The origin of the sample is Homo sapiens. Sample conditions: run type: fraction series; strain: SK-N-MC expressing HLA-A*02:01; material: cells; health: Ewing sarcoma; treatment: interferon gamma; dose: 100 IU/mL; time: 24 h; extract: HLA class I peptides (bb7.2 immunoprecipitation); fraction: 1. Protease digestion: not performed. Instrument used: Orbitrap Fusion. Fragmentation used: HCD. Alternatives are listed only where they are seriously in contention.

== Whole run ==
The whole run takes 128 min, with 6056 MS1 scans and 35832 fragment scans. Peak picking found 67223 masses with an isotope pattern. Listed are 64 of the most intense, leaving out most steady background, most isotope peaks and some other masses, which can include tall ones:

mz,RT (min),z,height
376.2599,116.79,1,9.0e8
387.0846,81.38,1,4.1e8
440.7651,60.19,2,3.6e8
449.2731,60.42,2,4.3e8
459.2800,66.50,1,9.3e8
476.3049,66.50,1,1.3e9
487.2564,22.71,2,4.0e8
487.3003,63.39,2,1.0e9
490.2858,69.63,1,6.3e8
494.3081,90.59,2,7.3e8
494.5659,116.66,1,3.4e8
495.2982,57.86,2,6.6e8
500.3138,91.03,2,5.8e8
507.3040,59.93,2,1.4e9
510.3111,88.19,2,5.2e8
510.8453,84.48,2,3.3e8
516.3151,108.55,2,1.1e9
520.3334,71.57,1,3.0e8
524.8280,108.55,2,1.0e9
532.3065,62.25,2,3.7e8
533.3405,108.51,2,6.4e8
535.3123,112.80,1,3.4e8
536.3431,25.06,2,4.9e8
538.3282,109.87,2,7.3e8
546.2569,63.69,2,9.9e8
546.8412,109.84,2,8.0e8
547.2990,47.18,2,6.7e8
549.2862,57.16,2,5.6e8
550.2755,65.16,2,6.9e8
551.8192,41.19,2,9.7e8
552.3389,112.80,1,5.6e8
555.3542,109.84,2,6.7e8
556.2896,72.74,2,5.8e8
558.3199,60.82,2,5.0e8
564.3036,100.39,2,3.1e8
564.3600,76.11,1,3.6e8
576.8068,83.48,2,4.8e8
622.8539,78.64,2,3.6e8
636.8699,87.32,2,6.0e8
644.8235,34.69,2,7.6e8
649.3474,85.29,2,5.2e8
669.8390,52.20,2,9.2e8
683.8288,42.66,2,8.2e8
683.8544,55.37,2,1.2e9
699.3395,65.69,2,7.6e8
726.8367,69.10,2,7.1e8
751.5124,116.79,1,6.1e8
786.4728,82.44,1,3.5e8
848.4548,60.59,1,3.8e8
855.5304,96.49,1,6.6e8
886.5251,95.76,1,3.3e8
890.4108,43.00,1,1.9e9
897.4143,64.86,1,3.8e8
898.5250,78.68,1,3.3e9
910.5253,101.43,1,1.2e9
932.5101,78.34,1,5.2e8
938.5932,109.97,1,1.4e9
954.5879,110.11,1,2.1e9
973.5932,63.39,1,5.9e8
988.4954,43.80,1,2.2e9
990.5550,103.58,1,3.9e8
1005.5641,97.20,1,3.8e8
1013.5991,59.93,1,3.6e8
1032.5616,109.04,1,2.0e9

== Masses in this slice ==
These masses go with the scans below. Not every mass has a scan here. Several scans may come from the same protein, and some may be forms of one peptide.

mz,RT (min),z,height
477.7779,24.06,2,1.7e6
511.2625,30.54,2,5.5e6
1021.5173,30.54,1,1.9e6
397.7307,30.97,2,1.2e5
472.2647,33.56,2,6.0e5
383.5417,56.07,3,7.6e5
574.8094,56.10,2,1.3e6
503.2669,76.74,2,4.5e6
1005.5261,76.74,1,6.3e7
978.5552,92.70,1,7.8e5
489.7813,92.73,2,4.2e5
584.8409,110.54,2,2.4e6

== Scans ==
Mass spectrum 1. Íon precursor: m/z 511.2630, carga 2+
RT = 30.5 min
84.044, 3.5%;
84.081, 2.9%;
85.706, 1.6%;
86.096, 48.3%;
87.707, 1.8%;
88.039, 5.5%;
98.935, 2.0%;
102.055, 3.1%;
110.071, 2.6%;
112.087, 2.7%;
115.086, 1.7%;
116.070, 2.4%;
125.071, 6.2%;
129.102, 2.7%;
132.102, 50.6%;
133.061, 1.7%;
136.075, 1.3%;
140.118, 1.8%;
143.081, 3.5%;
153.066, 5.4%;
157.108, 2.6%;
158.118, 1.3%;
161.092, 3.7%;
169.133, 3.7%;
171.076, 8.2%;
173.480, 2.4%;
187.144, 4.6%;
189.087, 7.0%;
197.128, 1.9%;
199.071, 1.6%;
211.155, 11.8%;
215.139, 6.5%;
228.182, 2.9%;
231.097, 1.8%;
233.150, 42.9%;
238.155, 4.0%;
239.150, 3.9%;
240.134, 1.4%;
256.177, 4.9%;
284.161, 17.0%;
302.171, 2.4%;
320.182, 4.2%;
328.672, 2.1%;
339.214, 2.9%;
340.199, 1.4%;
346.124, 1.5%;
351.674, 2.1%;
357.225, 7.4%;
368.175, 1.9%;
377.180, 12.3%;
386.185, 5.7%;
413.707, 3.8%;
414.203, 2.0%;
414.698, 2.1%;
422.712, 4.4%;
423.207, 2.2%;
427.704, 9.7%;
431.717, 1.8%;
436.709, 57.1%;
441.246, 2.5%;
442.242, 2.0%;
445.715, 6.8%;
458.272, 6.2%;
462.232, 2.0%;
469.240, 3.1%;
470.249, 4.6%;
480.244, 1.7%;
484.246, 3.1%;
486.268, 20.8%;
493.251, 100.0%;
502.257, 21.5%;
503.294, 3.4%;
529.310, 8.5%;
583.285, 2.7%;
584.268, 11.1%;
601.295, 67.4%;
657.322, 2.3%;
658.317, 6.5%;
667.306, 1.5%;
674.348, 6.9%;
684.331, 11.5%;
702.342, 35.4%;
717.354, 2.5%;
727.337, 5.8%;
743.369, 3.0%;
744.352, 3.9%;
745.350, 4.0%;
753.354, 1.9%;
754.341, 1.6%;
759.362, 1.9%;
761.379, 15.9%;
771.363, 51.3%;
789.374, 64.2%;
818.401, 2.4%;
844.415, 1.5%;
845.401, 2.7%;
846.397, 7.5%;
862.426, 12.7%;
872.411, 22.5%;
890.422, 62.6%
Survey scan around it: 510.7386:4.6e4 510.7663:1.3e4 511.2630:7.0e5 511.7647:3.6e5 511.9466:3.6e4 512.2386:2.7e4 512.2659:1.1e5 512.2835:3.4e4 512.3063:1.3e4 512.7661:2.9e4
Hits:
1) RVTEDTSTL	secure
Source protein: Antigen peptide transporter 1 (TAP1, Q03518)
Ions assigned:
b(5): 601.295
b(7): 789.374
b(8): 890.422
b(8)-H2O^2+: 436.709
b(7)-H2O: 771.363
y(1): 132.102
imm(L/I): 86.096
y(2): 233.150
b(6): 702.342
b(8)-H2O: 872.411
precursor-H2O^2+: 502.257
b(4): 486.268
a(7): 761.379
a(8): 862.426
b(6)-H2O: 684.331
b(5)-NH3: 584.268
internal-TS-H2O: 171.076
b(3): 357.225
internal-TS: 189.087
a(6): 674.348
b(8)^2+: 445.715
y(2)-H2O: 215.139
a(4): 458.272
b(7)-H2O^2+: 386.185
imm(D): 88.039
b(2): 256.177
y(3): 320.182
b(2)-NH3: 239.150
internal-TS-CO: 161.092
imm(E-H2O): 84.044
imm(E): 102.055
b(4)-NH3: 469.240
a(2): 228.182
b(3)-H2O: 339.214
b(5)-H2O: 583.285
imm(R-NH3): 112.087
y(3)-H2O: 302.171
b(6)^2+: 351.674
internal-TE: 231.097
internal-TED: 346.124
b(3)-NH3: 340.199

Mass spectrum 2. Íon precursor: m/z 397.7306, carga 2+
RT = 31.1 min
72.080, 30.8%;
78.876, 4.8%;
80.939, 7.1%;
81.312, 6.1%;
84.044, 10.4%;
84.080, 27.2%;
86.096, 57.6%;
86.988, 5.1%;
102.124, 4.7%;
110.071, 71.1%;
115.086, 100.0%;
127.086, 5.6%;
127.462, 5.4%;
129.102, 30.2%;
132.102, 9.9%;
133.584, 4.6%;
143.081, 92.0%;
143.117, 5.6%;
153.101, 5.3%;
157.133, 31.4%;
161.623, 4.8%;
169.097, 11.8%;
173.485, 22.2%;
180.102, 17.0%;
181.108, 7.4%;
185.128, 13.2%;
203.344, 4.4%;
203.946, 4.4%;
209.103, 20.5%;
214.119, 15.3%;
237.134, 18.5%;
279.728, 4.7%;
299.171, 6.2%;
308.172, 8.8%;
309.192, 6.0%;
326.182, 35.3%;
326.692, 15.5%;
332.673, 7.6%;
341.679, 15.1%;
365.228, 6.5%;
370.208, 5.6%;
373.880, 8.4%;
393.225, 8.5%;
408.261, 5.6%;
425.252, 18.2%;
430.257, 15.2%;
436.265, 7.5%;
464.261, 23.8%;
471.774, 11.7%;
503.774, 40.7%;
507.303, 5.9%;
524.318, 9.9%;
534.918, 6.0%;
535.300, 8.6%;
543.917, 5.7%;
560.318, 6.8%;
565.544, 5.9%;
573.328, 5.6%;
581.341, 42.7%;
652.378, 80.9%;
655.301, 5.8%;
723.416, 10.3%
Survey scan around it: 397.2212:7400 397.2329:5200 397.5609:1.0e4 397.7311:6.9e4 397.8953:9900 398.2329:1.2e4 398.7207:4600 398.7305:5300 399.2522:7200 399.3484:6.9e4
Hits:
1) AAAGVVHAV	secure
Source protein: Protein Wnt-10a (WNT10A, Q9GZT5)
Ions assigned:
a(2): 115.086
b(2): 143.081
y(7): 652.378
imm(H): 110.071
y(6): 581.341
y(3): 326.182
imm(V): 72.080
internal-HA: 209.103
internal-VH: 237.134
y(4): 425.252
y(7)^2+: 326.692
b(3): 214.119
y(8): 723.416
y(5): 524.318
y(3)-H2O: 308.172
internal-GVVH: 393.225
internal-HA-CO: 181.108
internal-AAGV: 299.171
b(5): 370.208

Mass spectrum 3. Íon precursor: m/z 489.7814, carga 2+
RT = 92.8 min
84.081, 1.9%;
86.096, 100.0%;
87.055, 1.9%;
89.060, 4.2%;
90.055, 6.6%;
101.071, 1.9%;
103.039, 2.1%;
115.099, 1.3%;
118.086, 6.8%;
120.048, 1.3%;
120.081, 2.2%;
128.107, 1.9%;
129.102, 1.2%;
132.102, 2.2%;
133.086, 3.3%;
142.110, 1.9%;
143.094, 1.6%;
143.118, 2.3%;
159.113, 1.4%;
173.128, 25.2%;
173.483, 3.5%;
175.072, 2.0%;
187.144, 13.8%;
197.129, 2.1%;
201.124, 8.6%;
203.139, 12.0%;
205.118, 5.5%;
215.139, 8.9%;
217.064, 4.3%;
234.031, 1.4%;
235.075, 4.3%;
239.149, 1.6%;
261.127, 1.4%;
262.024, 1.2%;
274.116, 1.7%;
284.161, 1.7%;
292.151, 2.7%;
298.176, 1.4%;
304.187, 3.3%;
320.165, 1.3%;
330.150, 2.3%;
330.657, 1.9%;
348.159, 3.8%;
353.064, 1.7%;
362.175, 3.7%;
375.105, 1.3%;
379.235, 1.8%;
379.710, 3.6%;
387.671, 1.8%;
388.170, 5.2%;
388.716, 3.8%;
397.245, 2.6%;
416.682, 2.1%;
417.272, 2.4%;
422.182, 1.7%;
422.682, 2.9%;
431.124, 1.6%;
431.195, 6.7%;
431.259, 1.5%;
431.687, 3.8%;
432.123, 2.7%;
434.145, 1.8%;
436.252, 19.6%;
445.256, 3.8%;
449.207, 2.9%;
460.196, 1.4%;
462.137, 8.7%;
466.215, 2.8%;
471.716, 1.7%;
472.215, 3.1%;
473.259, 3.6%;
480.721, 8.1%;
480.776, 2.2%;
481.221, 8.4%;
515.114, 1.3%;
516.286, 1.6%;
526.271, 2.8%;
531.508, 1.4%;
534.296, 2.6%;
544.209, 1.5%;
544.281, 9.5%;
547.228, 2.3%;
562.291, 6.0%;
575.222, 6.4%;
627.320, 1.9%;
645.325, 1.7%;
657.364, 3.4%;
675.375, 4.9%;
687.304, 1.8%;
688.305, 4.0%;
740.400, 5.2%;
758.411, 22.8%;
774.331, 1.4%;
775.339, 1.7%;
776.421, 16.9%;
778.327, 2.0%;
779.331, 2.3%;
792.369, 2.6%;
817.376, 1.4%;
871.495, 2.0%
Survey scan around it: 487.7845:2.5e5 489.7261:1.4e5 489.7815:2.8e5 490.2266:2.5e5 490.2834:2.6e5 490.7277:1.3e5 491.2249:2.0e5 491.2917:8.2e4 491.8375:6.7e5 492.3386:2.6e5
Hits:
1) TLM(ox)SILTIA	secure
Source protein: Antigen peptide transporter 1 (TAP1, Q03518)
Ions assigned:
imm(L/I): 86.096
internal-SI-CO: 173.128
b(7)-H2O: 758.411
b(7): 776.421
a(2): 187.144
y(2): 203.139
b(5)-H2O: 544.281
b(2): 215.139
internal-SI: 201.124
b(4)-H2O: 431.195
y(1): 90.055
b(5): 562.291
b(6): 675.375
internal-M(ox)S-H2O: 217.064
internal-M(ox)S: 235.075
internal-LM(ox)S: 348.159
b(3): 362.175
b(6)-H2O: 657.364
y(3): 304.187
b(4): 449.207
a(5): 534.296
y(4): 417.272
internal-LM(ox)S-H2O: 330.150
precursor-H2O^2+: 480.776
b(2)-H2O: 197.129
b(8)-H2O: 871.495
internal-LM(ox): 261.127
b(3)-CH4SO: 298.176

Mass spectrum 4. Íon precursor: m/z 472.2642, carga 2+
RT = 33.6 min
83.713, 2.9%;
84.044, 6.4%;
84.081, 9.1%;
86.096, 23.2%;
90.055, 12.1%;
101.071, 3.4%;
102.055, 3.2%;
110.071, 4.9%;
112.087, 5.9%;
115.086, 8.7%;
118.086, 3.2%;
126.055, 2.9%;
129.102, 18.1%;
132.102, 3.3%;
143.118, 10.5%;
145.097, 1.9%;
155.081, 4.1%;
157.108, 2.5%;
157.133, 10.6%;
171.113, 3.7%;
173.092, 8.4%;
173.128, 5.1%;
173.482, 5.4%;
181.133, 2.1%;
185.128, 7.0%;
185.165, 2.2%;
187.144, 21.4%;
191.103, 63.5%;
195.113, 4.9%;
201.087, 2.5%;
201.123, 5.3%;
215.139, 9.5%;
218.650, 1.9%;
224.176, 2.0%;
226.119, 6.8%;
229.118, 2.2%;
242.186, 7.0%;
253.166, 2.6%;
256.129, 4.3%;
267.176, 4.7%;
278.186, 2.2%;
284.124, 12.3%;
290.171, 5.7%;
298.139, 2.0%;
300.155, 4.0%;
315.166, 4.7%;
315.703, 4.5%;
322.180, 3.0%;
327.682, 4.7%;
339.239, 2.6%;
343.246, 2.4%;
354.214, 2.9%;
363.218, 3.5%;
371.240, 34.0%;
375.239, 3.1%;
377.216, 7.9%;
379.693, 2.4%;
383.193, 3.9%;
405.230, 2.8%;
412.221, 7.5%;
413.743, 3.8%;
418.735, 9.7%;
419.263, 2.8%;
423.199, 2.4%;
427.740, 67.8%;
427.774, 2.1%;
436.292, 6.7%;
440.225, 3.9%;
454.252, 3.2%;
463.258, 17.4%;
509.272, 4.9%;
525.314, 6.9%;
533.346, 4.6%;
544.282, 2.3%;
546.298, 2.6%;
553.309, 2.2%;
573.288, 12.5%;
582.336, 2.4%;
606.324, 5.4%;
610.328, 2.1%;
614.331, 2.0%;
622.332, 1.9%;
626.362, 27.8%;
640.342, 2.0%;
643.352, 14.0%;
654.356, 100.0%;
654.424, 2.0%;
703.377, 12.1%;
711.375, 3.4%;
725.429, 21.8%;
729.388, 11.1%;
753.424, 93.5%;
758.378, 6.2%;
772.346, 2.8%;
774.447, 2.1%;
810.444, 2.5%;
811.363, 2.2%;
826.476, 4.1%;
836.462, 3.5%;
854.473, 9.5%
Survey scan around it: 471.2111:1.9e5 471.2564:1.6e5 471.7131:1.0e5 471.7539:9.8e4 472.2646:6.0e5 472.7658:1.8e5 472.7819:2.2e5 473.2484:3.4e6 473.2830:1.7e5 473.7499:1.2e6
Hits:
1) TLRPGEVTA	secure
Source protein: Antigen peptide transporter 1 (TAP1, Q03518) (or a close relative)
Ions assigned:
b(6): 654.356
b(7): 753.424
b(8)^2+: 427.740
y(2): 191.103
b(3): 371.240
a(6): 626.362
imm(L/I): 86.096
a(7): 725.429
a(2): 187.144
precursor-H2O^2+: 463.258
y(6): 573.288
internal-PGE: 284.124
y(1): 90.055
y(7): 729.388
b(8)-H2O^2+: 418.735
b(8): 854.473
b(2): 215.139
y(2)-H2O: 173.092
b(7)^2+: 377.216
b(5): 525.314
imm(E-H2O): 84.044
imm(R-NH3): 112.087
y(3): 290.171
internal-VT: 201.123
internal-VT-CO: 173.128
b(6)^2+: 327.682
a(8): 826.476
internal-PG: 155.081
internal-PGEV: 383.193
internal-RPGE: 440.225
b(8)-H2O: 836.462
y(7)-H2O: 711.375
imm(E): 102.055
b(3)-NH3: 354.214
a(3): 343.246
internal-EV: 229.118
Apparently also in the isolation window: KLPPPPPQA/2 at m/z 472.78, with b(2) 242.186, y(3) 315.166, b(3) 339.239, y(4) 412.221, b(4) 436.292, y(5) 509.272, b(5) 533.346, y(6) 606.324, y(7) 703.377

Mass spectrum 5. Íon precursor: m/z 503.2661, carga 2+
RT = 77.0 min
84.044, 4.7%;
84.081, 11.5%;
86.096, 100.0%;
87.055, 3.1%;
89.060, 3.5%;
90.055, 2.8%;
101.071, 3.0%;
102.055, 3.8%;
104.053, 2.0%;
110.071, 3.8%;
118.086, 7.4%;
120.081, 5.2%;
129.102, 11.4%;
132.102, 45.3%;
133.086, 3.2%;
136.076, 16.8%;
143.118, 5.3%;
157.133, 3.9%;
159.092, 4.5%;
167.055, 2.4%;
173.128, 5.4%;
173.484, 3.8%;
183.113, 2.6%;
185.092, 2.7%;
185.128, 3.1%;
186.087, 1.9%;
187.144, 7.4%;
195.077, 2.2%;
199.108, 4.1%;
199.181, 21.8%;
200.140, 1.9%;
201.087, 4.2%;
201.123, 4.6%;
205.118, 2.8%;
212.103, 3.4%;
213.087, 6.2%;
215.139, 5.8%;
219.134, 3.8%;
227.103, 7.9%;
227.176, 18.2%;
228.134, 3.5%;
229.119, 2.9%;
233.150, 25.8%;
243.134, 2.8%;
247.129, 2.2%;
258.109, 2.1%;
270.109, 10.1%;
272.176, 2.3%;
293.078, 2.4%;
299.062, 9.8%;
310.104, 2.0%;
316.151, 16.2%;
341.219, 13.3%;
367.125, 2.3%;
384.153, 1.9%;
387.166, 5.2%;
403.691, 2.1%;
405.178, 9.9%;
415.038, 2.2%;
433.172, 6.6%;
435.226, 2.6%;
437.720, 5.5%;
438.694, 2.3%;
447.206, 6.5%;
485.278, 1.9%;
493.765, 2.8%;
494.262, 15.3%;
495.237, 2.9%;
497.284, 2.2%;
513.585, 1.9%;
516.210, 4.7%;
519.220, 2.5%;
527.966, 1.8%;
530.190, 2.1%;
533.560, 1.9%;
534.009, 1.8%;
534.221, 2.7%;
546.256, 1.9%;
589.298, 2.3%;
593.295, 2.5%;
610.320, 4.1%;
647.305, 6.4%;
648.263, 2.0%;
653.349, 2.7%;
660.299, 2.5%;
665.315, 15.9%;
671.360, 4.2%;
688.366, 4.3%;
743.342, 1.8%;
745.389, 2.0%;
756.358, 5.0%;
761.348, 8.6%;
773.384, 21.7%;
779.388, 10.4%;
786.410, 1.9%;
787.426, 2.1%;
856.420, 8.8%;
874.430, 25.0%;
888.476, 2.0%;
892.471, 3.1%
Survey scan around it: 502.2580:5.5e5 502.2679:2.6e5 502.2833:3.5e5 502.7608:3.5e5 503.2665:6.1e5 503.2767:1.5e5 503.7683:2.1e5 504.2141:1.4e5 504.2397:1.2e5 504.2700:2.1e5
Hits:
1) ILNPDGYTL	secure
Source protein: Poly [ADP-ribose] polymerase 2 (PARP2, Q9UGN5)
Ions assigned:
imm(L/I): 86.096
y(1): 132.102
y(2): 233.150
b(8): 874.430
a(2): 199.181
b(7): 773.384
b(2): 227.176
imm(Y): 136.076
y(6): 665.315
precursor-H2O^2+: 494.262
b(3): 341.219
internal-PDG: 270.109
b(8)-H2O: 856.420
y(7)-H2O: 761.348
internal-PDGY: 433.172
y(6)-H2O: 647.305
internal-PD: 213.087
y(2)-H2O: 215.139
b(7)-NH3: 756.358
b(6): 610.320
internal-LN: 228.134
internal-NP: 212.103
imm(N): 87.055
internal-PDGYT: 534.221
internal-PD-CO: 185.092
y(4)-H2O: 435.226
b(6)-NH3: 593.295
a(7): 745.389
internal-LN-CO: 200.140
internal-NPDG: 384.153

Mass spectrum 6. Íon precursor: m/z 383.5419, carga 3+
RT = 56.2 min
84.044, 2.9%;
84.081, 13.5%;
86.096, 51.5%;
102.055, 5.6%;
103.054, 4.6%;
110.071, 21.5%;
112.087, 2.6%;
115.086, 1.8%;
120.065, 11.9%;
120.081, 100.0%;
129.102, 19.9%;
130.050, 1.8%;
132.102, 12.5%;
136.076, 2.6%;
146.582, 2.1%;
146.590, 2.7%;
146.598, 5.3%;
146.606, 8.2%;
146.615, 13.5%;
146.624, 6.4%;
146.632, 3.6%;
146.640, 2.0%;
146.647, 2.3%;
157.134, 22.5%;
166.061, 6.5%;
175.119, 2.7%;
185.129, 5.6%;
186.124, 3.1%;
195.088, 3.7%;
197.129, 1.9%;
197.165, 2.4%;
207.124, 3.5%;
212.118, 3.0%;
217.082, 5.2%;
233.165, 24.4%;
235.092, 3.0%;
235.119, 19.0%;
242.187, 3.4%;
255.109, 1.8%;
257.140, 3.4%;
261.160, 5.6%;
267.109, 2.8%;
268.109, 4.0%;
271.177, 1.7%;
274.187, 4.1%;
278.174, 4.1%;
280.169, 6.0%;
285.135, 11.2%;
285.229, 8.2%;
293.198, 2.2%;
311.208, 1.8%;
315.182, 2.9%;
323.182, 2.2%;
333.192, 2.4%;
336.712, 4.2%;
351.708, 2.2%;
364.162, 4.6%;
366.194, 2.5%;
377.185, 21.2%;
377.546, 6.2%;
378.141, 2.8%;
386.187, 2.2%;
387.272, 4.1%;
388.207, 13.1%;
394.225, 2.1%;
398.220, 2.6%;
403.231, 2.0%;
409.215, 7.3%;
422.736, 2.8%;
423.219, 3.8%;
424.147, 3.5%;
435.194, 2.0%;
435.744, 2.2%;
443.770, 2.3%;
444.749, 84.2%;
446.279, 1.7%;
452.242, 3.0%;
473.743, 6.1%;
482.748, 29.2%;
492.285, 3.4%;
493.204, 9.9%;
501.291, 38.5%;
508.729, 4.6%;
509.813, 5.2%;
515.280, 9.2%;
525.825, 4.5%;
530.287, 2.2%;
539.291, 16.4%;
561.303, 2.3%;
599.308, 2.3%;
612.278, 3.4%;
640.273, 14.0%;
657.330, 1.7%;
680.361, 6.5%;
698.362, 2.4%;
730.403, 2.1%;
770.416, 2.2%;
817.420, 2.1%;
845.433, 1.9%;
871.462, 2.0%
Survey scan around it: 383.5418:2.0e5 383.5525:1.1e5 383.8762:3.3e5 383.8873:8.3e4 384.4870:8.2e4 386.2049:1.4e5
Hits:
1) ALFHGKFIDT	probable
Source protein: E3 ubiquitin-protein ligase Itchy homolog (ITCH, Q96J02) (or a close relative)
Ions assigned:
imm(F): 120.081
imm(L/I): 86.096
y(8)^2+: 482.748
a(2): 157.134
imm(H): 110.071
y(9)^2+: 539.291
imm(K-NH3): 84.081
y(1): 120.065
b(9)^2+: 515.280
y(7)^2+: 409.215
y(6): 680.361
y(8)-H2O^2+: 473.743
y(1)-H2O: 102.055
b(2): 185.129
y(2)-H2O: 217.082
y(2): 235.092
internal-LFH: 398.220
internal-GKF: 333.192
internal-HGK: 323.182
y(9)-H2O^2+: 530.287
y(7): 817.420
internal-GKFI: 446.279

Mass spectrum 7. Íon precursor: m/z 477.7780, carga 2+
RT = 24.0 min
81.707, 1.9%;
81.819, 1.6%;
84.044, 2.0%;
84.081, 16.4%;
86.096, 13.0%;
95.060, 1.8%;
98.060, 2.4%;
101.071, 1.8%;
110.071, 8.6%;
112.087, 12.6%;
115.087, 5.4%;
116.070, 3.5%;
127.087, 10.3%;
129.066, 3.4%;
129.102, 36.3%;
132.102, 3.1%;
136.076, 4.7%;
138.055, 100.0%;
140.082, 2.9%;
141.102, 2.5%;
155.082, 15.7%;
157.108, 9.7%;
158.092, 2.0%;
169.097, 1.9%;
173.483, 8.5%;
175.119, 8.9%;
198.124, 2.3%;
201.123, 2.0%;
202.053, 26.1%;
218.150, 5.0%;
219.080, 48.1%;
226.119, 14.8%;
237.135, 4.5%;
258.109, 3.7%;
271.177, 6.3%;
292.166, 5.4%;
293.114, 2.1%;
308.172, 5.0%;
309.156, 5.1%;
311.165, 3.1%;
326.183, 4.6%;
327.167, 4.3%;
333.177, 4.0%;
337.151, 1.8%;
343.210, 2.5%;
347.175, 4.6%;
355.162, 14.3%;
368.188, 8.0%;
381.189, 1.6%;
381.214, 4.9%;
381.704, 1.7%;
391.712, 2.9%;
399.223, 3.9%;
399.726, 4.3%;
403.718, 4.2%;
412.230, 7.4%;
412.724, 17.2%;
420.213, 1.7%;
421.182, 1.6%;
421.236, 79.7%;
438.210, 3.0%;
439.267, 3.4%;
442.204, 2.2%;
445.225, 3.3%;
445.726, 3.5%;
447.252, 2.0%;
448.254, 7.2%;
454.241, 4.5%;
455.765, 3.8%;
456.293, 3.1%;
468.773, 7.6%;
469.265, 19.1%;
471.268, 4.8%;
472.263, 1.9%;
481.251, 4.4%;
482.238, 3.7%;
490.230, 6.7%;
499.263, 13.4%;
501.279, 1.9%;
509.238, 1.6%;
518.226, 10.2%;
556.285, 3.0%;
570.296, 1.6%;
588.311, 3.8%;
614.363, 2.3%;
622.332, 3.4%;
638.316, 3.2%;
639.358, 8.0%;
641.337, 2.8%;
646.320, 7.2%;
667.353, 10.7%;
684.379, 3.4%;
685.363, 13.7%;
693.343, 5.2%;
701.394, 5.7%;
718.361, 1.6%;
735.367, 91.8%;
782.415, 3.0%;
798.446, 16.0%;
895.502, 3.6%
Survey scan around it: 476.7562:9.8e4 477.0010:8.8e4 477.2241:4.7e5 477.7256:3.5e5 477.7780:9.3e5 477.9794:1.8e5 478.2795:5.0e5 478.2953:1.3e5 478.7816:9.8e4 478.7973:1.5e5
Hits:
1) RPSGTPARL	secure
Source protein: Aldehyde dehydrogenase family 16 member A1 (ALDH16A1, Q8IZ83)
Ions assigned:
precursor-NH3^2+: 469.265
y(8): 798.446
b(5): 499.263
imm(L/I): 86.096
imm(R-NH3): 112.087
b(7): 667.353
a(7): 639.358
precursor-H2O^2+: 468.773
b(8)^2+: 412.230
y(2)-NH3: 271.177
y(7): 701.394
a(5): 471.268
b(2)-NH3: 237.135
b(5)-H2O: 481.251
y(8)^2+: 399.726
b(8)-NH3^2+: 403.718
b(5)-NH3: 482.238
y(4)-NH3: 439.267
y(4): 456.293
y(1): 132.102
y(6): 614.363
b(4)-NH3: 381.189

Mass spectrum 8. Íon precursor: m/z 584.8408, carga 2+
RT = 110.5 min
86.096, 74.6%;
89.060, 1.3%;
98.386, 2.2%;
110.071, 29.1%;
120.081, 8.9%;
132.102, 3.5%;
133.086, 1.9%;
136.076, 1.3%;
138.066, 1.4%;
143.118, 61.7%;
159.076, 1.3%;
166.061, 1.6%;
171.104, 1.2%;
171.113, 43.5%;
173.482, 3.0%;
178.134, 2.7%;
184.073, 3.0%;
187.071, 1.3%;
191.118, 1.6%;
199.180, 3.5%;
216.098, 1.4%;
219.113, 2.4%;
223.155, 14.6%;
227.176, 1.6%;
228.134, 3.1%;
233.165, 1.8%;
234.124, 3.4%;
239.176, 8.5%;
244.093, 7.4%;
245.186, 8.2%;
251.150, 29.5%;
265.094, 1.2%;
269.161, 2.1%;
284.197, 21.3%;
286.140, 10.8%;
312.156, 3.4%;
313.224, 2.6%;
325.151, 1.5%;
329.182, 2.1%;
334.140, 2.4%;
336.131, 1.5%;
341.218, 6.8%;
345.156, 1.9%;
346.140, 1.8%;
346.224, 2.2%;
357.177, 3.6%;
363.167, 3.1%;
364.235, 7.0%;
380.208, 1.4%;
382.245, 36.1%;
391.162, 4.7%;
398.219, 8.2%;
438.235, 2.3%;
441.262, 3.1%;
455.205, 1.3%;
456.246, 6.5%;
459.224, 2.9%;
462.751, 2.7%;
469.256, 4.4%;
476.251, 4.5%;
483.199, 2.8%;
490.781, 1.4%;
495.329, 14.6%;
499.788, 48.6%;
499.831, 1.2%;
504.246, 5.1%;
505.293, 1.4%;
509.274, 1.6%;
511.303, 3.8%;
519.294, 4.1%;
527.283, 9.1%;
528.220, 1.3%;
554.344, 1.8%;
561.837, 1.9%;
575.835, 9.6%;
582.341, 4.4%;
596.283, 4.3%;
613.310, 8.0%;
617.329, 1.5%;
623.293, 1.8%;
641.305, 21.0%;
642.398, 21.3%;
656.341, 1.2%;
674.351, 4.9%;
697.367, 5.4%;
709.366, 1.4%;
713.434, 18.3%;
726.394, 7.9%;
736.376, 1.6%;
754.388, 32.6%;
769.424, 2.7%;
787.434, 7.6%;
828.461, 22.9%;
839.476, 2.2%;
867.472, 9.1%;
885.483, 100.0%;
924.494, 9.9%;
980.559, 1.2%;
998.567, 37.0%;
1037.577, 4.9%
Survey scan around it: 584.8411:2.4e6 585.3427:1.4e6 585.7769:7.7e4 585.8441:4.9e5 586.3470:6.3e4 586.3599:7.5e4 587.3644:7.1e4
Hits:
1) GLLGDAFLHLI	secure
Source protein: Zinc transporter SLC39A7 (SLC39A7, Q92504)
Ions assigned:
y(8): 885.483
imm(L/I): 86.096
a(2): 143.118
y(9)^2+: 499.788
b(2): 171.113
y(9): 998.567
y(3): 382.245
internal-LH: 251.150
imm(H): 110.071
y(7): 828.461
y(5): 642.398
b(3): 284.197
y(6): 713.434
internal-LH-CO: 223.155
y(4): 495.329
internal-LGD: 286.140
b(9): 924.494
precursor-H2O^2+: 575.835
b(6): 527.283
y(8)-H2O: 867.472
imm(F): 120.081
internal-FLH: 398.219
y(2): 245.186
b(8): 787.434
internal-GDA: 244.093
y(3)-H2O: 364.235
b(4): 341.218
b(5): 456.246
b(7): 674.351
b(10): 1037.577
internal-GDAF: 391.162
internal-AFLH: 469.256
b(10)^2+: 519.294
internal-FLHL: 511.303
internal-LGDA: 357.177
y(1): 132.102
b(9)^2+: 462.751
b(8)-H2O: 769.424
a(4): 313.224
internal-AF: 219.113
internal-DAF: 334.140
b(5)-H2O: 438.235
y(2)-H2O: 227.176
b(6)-H2O: 509.274
internal-AF-CO: 191.118
y(9)-H2O^2+: 490.781
internal-DA-CO: 159.076
internal-DA: 187.071
b(7)-H2O: 656.341
y(9)-H2O: 980.559

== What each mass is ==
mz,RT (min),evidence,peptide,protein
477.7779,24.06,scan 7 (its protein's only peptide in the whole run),RPSGTPARL,ALDH16A1 (rests on one peptide)
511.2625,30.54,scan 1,RVTEDTSTL,TAP1
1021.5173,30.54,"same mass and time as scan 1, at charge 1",RVTEDTSTL,TAP1
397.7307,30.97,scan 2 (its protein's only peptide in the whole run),AAAGVVHAV,WNT10A (rests on one peptide)
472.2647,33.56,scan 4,TLRPGEVTA,TAP1 (or a close relative)
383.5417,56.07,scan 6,ALFHGKFIDT,ITCH (or a close relative)
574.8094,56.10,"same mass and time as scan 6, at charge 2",ALFHGKFIDT,ITCH (or a close relative)
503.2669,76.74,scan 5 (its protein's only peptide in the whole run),ILNPDGYTL,PARP2 (rests on one peptide)
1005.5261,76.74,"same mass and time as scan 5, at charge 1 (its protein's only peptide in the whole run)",ILNPDGYTL,PARP2 (rests on one peptide)
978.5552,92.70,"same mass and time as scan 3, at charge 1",TLM(ox)SILTIA,TAP1
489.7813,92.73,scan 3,TLM(ox)SILTIA,TAP1
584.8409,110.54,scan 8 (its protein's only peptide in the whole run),GLLGDAFLHLI,SLC39A7 (rests on one peptide)

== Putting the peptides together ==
- Scans 1, 3 and 4: 3 peptides of Antigen peptide transporter 1 (TAP1, Q03518). These scans cover residues 229-237, 287-295 and 527-535 of its 748 residues. 1 of the peptides could also come from a close relative.